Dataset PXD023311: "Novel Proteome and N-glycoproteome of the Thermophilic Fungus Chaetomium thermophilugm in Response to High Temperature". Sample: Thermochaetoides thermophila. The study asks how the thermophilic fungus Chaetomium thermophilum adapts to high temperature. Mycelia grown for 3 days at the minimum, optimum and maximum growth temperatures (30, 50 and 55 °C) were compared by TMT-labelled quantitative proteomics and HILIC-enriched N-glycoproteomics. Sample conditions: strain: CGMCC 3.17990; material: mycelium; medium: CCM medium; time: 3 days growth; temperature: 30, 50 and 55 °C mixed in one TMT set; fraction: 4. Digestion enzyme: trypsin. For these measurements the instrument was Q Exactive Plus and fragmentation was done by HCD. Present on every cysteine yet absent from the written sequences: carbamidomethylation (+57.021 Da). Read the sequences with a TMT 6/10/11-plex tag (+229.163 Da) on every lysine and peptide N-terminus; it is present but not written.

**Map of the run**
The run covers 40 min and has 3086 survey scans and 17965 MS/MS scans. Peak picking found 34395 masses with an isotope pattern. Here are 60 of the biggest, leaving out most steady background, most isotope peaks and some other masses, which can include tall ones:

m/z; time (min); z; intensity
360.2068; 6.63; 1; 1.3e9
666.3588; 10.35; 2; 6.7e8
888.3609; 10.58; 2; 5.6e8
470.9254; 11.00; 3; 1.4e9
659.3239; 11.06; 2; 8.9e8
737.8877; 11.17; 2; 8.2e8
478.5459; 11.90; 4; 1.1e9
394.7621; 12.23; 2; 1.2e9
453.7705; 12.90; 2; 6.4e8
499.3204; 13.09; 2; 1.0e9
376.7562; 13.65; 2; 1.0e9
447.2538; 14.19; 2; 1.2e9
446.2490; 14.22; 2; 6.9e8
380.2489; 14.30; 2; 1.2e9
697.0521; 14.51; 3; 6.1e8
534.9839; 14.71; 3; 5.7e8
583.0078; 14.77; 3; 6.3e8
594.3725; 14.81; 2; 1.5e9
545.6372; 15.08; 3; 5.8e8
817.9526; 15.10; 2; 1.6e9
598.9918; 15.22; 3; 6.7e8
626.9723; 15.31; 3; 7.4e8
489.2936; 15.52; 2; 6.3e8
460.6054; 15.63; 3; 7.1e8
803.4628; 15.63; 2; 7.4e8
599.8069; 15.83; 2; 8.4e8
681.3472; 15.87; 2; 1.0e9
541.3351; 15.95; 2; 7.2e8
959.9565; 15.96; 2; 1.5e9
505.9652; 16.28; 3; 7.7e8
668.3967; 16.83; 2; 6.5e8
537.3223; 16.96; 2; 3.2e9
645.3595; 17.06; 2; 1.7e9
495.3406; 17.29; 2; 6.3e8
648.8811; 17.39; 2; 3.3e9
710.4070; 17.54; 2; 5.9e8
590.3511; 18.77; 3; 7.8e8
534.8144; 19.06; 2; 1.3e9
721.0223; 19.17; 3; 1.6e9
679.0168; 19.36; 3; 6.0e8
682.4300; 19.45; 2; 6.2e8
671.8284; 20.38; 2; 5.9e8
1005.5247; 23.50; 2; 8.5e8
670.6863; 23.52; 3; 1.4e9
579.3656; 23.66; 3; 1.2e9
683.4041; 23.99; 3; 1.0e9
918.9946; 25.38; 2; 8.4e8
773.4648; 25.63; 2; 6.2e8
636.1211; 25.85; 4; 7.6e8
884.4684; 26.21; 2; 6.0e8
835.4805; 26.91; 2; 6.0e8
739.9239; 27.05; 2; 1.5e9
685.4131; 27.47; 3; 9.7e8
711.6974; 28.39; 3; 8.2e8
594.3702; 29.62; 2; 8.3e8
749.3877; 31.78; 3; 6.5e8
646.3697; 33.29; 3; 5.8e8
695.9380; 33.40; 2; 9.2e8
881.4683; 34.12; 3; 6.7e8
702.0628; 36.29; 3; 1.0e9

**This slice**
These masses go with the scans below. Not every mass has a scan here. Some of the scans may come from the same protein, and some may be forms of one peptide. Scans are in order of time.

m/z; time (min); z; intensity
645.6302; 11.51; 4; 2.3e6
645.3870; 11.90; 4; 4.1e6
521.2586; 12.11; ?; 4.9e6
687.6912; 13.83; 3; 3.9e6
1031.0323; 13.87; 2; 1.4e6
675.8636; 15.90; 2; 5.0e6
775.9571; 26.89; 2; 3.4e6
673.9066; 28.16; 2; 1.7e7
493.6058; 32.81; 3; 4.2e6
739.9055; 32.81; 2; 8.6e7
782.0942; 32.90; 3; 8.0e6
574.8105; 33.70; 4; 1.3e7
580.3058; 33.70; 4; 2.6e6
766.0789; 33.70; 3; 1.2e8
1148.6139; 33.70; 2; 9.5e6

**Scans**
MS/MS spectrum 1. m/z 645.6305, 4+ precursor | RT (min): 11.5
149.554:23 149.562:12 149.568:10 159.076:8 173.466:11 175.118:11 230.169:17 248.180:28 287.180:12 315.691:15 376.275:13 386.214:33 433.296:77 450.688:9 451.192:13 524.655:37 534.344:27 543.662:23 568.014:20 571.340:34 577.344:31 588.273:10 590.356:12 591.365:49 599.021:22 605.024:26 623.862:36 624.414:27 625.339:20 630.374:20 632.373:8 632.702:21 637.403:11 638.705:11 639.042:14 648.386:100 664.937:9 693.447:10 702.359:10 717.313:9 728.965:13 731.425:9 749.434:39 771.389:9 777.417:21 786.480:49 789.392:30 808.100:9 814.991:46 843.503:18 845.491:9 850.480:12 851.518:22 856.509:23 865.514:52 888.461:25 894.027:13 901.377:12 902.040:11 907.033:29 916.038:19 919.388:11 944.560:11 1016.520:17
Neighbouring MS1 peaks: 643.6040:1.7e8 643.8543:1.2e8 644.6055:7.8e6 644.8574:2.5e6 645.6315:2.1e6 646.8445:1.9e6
What each peak is:
  376.275 y1
  433.296 y2
  534.344 y3
  591.365 y4
  648.386 y5
  749.434 y6
  850.480 y7
  664.937 b6^2
  693.447 b7^2
  728.965 b8^2
  786.480 b9^2
  524.655 b9^3
  814.991 b10^2
  543.662 b10^3
  865.514 b11^2
  577.344 b11^3
  916.038 b12^2
  287.180 y4-18^2
  630.374 y5-18
  315.691 y5-18^2
  731.425 y6-18
  856.509 b11-18^2
  907.033 b12-18^2
  159.076 int(GT)
  230.169 whole tag
Plausible peptides: {"KKPGMVGAN(+0.98)GTTTGGTGK": "near certain, 99%"}
From: vesicle-fusing ATPase (CTHT_0018520, G0S2U5, Chaetomium thermophilum)

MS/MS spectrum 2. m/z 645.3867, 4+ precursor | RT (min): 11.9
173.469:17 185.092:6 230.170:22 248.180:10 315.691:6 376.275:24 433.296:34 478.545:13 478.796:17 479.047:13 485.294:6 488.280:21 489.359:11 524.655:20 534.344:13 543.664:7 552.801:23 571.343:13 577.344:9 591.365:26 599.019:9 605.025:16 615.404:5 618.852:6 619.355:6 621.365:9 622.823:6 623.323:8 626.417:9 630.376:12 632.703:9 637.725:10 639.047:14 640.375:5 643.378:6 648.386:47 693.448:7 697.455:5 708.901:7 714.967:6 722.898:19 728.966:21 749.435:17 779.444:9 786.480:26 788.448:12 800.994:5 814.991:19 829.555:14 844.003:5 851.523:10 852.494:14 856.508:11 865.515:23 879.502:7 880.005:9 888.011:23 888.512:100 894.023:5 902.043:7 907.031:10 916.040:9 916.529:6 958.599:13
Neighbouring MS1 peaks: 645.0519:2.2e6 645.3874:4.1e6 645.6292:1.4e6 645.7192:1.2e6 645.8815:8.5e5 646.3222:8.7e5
Against scan 1, this peptide measures about 0.98 Da lighter. Shared peaks include scan 1's b7^2, b8^2, y1, y2, y3, y4, y5 and y6.
What each peak is:
  376.275 y1
  433.296 y2
  534.344 y3
  591.365 y4
  648.386 y5
  749.435 y6
  615.404 b5^2
  693.448 b7^2
  728.966 b8^2
  630.376 y5-18
  315.691 y5-18^2
  856.508 b11-17^2
  907.031 b12-17^2
  643.378 int(KPGM)
  230.170 whole tag
Plausible peptides: {"KKPGMVGANGTTTGGTGK": "very likely, 90%"}
From: vesicle-fusing ATPase (CTHT_0018520, G0S2U5, Chaetomium thermophilum)

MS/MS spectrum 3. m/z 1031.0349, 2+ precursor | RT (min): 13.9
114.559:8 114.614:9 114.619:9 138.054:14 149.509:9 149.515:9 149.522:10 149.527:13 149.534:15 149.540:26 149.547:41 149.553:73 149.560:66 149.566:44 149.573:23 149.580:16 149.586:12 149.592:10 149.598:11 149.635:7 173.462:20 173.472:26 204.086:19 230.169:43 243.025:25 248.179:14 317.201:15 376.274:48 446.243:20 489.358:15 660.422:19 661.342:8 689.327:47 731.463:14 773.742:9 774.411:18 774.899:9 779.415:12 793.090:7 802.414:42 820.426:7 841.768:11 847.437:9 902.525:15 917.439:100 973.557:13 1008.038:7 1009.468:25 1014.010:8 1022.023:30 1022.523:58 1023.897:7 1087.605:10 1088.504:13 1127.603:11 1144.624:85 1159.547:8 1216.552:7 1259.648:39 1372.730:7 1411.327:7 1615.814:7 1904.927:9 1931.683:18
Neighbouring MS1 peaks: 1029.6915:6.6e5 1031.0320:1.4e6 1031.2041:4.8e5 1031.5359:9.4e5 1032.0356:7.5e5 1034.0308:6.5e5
What each peak is:
  376.274 y1
  489.358 y2
  660.422 y4
  731.463 y5
  902.525 y7
  973.557 y8
  1087.605 y9
  1144.624 y10
  1259.648 y11
  1372.730 y12
  1615.814 y15
  317.201 b1
  446.243 b2
  689.327 b5
  802.414 b6
  917.439 b7
  1088.504 b9
  1159.547 b10
  1216.552 b11
  1127.603 y10-17
  1022.023 precursor-18^2
  1022.523 precursor-17^2
  230.169 whole tag
Plausible peptides: {"SEGGEIN(+0.98)GNAGNAGNIK": "near certain, 99%"}
From: Crh-like protein (CTHT_0057720, G0SCM1, Chaetomium thermophilum)

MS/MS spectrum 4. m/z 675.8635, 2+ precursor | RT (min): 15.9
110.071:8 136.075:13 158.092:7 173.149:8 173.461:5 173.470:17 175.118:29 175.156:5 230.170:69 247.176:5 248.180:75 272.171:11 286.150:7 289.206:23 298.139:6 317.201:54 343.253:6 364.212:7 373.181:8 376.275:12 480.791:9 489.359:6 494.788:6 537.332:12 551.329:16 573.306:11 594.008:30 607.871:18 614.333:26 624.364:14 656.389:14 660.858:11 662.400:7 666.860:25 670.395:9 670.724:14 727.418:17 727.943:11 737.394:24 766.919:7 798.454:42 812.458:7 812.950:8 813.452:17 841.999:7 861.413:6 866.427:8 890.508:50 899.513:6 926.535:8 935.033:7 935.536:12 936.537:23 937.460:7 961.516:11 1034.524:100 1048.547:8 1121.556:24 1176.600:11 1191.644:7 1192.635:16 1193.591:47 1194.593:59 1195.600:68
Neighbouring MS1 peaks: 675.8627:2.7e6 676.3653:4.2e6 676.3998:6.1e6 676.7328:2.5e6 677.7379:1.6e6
What each peak is:
  175.118 y1
  737.394 y7
  866.427 y8
  1034.524 y10
  317.201 b1
  614.333 b4
  727.418 b5
  798.454 b6
  961.516 b7
  1048.547 b8
  1176.600 b10
  158.092 y1-17
  286.150 y3-17
  373.181 y4-17
  289.206 a1
  666.860 precursor-18^2
  298.139 int(PAE)
  136.075 imm Y
  230.170 whole tag
Plausible peptides: {"SPAELAYSGAR": "near certain, 99%"}
From: Fe2OG dioxygenase domain-containing protein (CTHT_0047190, G0S9U3, Chaetomium thermophilum)

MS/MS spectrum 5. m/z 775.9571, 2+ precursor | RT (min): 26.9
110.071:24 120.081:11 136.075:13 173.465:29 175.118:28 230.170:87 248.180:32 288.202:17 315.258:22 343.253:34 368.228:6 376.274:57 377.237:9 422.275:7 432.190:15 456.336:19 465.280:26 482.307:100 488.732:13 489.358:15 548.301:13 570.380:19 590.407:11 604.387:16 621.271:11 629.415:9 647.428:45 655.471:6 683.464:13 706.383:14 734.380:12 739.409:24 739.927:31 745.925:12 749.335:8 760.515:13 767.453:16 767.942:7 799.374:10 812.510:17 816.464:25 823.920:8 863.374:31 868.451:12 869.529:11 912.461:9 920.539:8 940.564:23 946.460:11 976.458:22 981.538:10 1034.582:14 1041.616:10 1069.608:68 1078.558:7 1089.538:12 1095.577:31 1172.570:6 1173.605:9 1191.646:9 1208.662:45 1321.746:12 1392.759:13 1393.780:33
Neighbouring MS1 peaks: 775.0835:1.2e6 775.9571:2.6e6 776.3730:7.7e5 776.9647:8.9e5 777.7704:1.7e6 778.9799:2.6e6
What each peak is:
  175.118 y1
  288.202 y2
  482.307 y4
  739.409 y7
  868.451 y8
  981.538 y9
  1095.577 y10
  1208.662 y11
  343.253 b1
  456.336 b2
  570.380 b3
  683.464 b4
  812.510 b5
  869.529 b6
  940.564 b7
  1069.608 b8
  368.228 y3-17
  465.280 y4-17
  1078.558 y10-17
  315.258 a1
  655.471 a4
  1041.616 a8
  230.170 whole tag
Plausible peptides: {"IINLEGAEPPLR": "near certain, 99%"}
From: Phosphatidylinositol 3-kinase VPS34 (CTHT_0013240, G0S1D8, Chaetomium thermophilum)
Probably co-isolated: FGNWPDVEK, charge 2, m/z 775.42; its peaks: y1 376.274, b3 548.301, y3 604.387, b4 734.380, y5 816.464, b6 946.460, y8 1173.605

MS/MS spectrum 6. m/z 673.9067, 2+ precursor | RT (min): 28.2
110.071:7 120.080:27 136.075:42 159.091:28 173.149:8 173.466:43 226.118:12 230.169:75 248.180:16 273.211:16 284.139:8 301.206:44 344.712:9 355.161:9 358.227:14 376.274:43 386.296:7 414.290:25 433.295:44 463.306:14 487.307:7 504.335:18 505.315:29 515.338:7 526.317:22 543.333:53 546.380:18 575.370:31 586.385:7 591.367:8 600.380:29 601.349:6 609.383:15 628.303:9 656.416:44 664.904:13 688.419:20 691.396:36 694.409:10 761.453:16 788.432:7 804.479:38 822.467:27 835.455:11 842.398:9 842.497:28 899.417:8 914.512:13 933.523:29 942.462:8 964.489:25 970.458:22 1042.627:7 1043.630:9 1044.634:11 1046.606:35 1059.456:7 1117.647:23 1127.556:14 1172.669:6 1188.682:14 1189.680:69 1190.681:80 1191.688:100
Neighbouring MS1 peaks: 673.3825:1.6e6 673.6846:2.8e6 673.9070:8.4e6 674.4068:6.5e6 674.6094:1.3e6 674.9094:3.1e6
What each peak is:
  505.315 y2
  691.396 y3
  804.479 y4
  933.523 y5
  1046.606 y6
  301.206 b1
  414.290 b2
  543.333 b3
  656.416 b4
  842.497 b5
  600.380 b6^2
  487.307 y2-18
  273.211 a1
  386.296 a2
  515.338 a3
  664.904 precursor-18^2
  159.091 imm W
  230.169 whole tag
Plausible peptides: {"ALELWKE": "very likely, 90%"}
From: Fe2OG dioxygenase domain-containing protein (CTHT_0047190, G0S9U3, Chaetomium thermophilum)

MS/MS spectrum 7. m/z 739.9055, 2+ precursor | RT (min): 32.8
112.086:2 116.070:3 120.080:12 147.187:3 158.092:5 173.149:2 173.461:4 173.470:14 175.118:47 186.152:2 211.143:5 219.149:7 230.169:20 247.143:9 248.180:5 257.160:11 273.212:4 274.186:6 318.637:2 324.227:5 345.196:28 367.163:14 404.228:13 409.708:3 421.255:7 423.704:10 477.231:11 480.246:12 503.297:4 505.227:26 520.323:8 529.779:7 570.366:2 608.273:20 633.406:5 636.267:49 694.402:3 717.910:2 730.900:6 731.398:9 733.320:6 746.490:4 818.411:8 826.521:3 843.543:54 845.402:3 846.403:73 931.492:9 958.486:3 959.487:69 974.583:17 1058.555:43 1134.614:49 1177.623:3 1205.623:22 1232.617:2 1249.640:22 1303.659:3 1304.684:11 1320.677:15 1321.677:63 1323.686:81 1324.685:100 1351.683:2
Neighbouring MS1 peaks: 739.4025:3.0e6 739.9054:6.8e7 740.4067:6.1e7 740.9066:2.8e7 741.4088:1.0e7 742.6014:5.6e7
What each peak is:
  175.118 y1
  274.186 y2
  421.255 y3
  520.323 y4
  633.406 y5
  746.490 y6
  843.543 y7
  974.583 y8
  1134.614 y9
  345.196 b1
  505.227 b2
  636.267 b3
  733.320 b4
  846.403 b5
  959.487 b6
  1058.555 b7
  1205.623 b8
  1304.684 b9
  158.092 y1-17
  257.160 y2-17
  404.228 y3-17
  503.297 y4-17
  826.521 y7-17
  477.231 a2
  608.273 a3
  818.411 a5
  931.492 a6
  1177.623 a8
  730.900 precursor-18^2
  731.398 precursor-17^2
  211.143 int(PL)
  219.149 int(VF-28)
  247.143 int(VF)
  324.227 int(PLI)
  570.366 int(PLIVF)
  112.086 imm R-17
  120.080 imm F
  230.169 whole tag
Plausible peptides: {"DCMPLIVFVR": "near certain, 99%"}
From: 40S ribosomal protein S4 (CTHT_0012920, G0S1A6, Chaetomium thermophilum)

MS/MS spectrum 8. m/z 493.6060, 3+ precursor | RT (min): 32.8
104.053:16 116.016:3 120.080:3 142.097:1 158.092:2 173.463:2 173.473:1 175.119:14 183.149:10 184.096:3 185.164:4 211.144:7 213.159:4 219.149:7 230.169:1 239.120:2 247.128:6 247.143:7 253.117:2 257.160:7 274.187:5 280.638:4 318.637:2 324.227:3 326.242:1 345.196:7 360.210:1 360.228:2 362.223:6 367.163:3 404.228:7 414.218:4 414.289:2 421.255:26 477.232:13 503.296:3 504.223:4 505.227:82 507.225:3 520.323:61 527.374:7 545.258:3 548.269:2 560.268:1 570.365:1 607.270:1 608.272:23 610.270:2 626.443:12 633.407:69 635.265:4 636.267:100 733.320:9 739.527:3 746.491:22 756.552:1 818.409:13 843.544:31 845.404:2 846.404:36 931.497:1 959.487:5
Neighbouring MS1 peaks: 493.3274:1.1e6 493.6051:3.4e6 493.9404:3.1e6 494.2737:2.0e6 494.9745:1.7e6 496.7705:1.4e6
The same neutral mass as scan 7, in a different charge state and at about the same time. Recurring here: scan 7's b6, y1, y2, y3, y4, y5, y6 and y7.
What each peak is:
  175.119 y1
  274.187 y2
  421.255 y3
  520.323 y4
  633.407 y5
  746.491 y6
  843.544 y7
  345.196 b1
  505.227 b2
  636.267 b3
  733.320 b4
  846.404 b5
  959.487 b6
  158.092 y1-17
  257.160 y2-17
  404.228 y3-17
  503.296 y4-17
  477.232 a2
  608.272 a3
  818.409 a5
  931.497 a6
  183.149 int(PL-28)
  185.164 int(IV-28)
  211.144 int(PL)
  213.159 int(IV)
  219.149 int(VF-28)
  247.143 int(VF)
  324.227 int(PLI)
  326.242 int(LIV)
  360.228 int(IVF)
  570.365 int(PLIVF)
  104.053 imm M
  120.080 imm F
  230.169 whole tag
Plausible peptides: {"DCMPLIVFVR": "near certain, 99%"}
From: 40S ribosomal protein S4 (CTHT_0012920, G0S1A6, Chaetomium thermophilum)

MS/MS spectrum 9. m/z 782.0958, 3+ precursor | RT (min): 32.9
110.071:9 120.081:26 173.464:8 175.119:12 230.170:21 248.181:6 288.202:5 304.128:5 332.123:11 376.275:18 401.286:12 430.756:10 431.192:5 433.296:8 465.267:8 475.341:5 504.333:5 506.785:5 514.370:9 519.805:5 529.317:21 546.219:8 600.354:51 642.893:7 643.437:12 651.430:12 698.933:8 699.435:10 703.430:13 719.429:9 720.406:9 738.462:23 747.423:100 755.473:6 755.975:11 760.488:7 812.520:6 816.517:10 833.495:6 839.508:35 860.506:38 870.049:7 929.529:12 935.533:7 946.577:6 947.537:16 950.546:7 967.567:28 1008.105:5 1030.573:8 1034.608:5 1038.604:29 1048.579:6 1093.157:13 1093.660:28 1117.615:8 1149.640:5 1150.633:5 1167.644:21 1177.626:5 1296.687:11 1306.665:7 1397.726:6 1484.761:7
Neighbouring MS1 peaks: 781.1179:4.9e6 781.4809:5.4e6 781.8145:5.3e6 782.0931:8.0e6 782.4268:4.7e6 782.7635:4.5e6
What each peak is:
  175.119 y1
  288.202 y2
  401.286 y3
  514.370 y4
  651.430 y5
  738.462 y6
  839.508 y7
  967.567 y8
  1038.604 y9
  519.805 y9^2
  1167.644 y10
  1296.687 y11
  1397.726 y12
  1484.761 y13
  529.317 b3
  600.354 b4
  747.423 b5
  860.506 b6
  947.537 b7
  1048.579 b8
  1177.626 b9
  1306.665 b10
  950.546 y8-17
  1149.640 y10-18
  929.529 b7-18
  1030.573 b8-18
  719.429 a5
  110.071 imm H
  120.081 imm F
  230.170 whole tag
  1150.633 y10-18+i
Plausible peptides: {"ALDAFLSTEEAQTSHILLR": "near certain, 99%"}
From: Rab proteins geranylgeranyltransferase (CTHT_0014290, G0S1P0, Chaetomium thermophilum)

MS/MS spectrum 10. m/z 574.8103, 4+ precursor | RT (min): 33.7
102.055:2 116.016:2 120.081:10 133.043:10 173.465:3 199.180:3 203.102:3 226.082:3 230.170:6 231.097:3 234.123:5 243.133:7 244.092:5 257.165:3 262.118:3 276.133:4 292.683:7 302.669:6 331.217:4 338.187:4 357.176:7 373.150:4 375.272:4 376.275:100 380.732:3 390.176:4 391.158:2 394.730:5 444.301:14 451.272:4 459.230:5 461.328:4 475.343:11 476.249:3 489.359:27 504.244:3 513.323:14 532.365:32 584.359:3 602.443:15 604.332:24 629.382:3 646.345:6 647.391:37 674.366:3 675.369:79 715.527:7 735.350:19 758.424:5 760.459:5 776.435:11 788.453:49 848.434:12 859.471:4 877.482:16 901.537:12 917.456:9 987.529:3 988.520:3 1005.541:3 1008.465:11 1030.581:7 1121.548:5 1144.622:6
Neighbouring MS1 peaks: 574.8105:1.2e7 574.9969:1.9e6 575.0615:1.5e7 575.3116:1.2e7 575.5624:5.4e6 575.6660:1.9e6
What each peak is:
  376.275 y1
  475.343 y2
  532.365 y3
  647.391 y4
  776.435 y5
  877.482 y6
  1005.541 y7
  331.217 b1
  444.301 b2
  604.332 b3
  675.369 b4
  788.453 b5
  901.537 b6
  1030.581 b7
  1144.622 b8
  629.382 y4-18
  758.424 y5-18
  859.471 y6-18
  987.529 y7-18
  988.520 y7-17
  760.459 a5
  203.102 int(TE-28)
  226.082 int(EN-18)
  231.097 int(TE)
  234.123 int(NF-28)
  243.133 int(LE)
  244.092 int(EN)
  262.118 int(NF)
  276.133 int(FQ)
  357.176 int(LEN)
  373.150 int(ENF-18)
  390.176 int(NFQ)
  391.158 int(ENF)
  504.244 int(LENF)
  102.055 imm E
  120.081 imm F
  133.043 imm C(cam)
  230.170 whole tag
Plausible peptides: {"TICAILENFQTEDGVK": "near certain, 99%"}
From: serine--tRNA ligase (CTHT_0028030, G0S7G2, Chaetomium thermophilum)

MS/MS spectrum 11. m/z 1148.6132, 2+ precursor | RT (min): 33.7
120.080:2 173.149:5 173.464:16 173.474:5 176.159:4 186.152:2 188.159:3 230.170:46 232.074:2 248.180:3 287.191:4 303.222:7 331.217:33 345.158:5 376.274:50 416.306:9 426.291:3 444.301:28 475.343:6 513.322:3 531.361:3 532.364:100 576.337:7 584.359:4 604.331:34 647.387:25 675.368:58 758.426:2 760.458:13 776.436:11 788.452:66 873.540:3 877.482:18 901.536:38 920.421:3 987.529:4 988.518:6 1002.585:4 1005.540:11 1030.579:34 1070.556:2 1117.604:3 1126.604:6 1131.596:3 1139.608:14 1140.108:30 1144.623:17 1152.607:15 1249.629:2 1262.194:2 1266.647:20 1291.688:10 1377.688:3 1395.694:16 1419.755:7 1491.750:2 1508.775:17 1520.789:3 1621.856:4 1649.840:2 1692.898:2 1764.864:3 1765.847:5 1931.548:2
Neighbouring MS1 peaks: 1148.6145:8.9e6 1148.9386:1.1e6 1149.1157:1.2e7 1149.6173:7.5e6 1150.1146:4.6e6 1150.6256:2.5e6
The same neutral mass as scan 10, in a different charge state and at about the same time. Shared peaks include scan 10's b8, y1, y2, y3, y4, y5, y6 and y7.
What each peak is:
  376.274 y1
  475.343 y2
  532.364 y3
  647.387 y4
  776.436 y5
  877.482 y6
  1005.540 y7
  1152.607 y8
  1266.647 y9
  1395.694 y10
  1508.775 y11
  1621.856 y12
  1692.898 y13
  331.217 b1
  444.301 b2
  604.331 b3
  675.368 b4
  788.452 b5
  901.536 b6
  1030.579 b7
  1144.623 b8
  1291.688 b9
  1419.755 b10
  1520.789 b11
  1649.840 b12
  1764.864 b13
  758.426 y5-18
  987.529 y7-18
  988.518 y7-17
  1249.629 y9-17
  1377.688 y10-18
  1491.750 y11-17
  426.291 b2-18
  1126.604 b8-18
  303.222 a1
  416.306 a2
  576.337 a3
  760.458 a5
  873.540 a6
  1002.585 a7
  1139.608 precursor-18^2
  1140.108 precursor-17^2
  232.074 int(CA)
  345.158 int(ICA)
  120.080 imm F
  230.170 whole tag
Plausible peptides: {"TICAILENFQTEDGVK": "near certain, 99%"}
From: serine--tRNA ligase (CTHT_0028030, G0S7G2, Chaetomium thermophilum)

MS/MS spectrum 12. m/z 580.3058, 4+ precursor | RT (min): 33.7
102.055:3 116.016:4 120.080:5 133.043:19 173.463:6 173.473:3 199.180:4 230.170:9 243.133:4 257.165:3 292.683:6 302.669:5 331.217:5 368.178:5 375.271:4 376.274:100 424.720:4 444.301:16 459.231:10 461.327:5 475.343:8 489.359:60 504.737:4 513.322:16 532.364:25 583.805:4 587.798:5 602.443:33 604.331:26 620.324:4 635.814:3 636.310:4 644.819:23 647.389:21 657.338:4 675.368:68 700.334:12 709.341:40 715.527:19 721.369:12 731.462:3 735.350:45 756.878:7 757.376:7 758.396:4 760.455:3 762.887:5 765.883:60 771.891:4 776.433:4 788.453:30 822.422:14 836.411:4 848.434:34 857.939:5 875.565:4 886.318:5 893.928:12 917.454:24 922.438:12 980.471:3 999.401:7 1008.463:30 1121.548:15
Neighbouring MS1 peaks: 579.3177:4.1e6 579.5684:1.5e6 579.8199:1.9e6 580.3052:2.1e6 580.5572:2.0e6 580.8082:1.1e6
What each peak is: no assignments
Plausible peptides: no reliable match

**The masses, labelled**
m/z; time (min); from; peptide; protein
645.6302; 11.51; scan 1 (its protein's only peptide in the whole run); KKPGMVGAN(+0.98)GTTTGGTGK; vesicle-fusing ATPase (G0S2U5) (rests on one peptide)
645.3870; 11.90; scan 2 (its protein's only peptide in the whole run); KKPGMVGANGTTTGGTGK; vesicle-fusing ATPase (G0S2U5) (rests on one peptide)
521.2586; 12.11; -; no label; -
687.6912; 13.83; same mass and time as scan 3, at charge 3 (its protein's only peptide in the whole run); SEGGEIN(+0.98)GNAGNAGNIK; Crh-like protein (G0SCM1) (rests on one peptide)
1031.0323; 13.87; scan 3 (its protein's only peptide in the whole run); SEGGEIN(+0.98)GNAGNAGNIK; Crh-like protein (G0SCM1) (rests on one peptide)
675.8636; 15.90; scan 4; SPAELAYSGAR; Fe2OG dioxygenase domain-containing protein (G0S9U3)
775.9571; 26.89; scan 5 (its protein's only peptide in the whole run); IINLEGAEPPLR; Phosphatidylinositol 3-kinase VPS34 (G0S1D8) (rests on one peptide)
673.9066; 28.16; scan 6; ALELWKE; Fe2OG dioxygenase domain-containing protein (G0S9U3)
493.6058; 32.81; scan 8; DCMPLIVFVR; 40S ribosomal protein S4 (G0S1A6)
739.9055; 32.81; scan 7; DCMPLIVFVR; 40S ribosomal protein S4 (G0S1A6)
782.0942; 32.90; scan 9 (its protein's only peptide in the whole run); ALDAFLSTEEAQTSHILLR; Rab proteins geranylgeranyltransferase (G0S1P0) (rests on one peptide)
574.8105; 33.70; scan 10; TICAILENFQTEDGVK; serine--tRNA ligase (G0S7G2)
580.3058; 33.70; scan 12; no label; -
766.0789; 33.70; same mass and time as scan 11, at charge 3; TICAILENFQTEDGVK; serine--tRNA ligase (G0S7G2)
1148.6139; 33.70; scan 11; TICAILENFQTEDGVK; serine--tRNA ligase (G0S7G2)

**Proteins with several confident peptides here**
- Scans 4 and 6: 2 peptides of Fe2OG dioxygenase domain-containing protein (CTHT_0047190, G0S9U3, Chaetomium thermophilum). These scans cover residues 774-784 and 1055-1061 of its 1061 residues.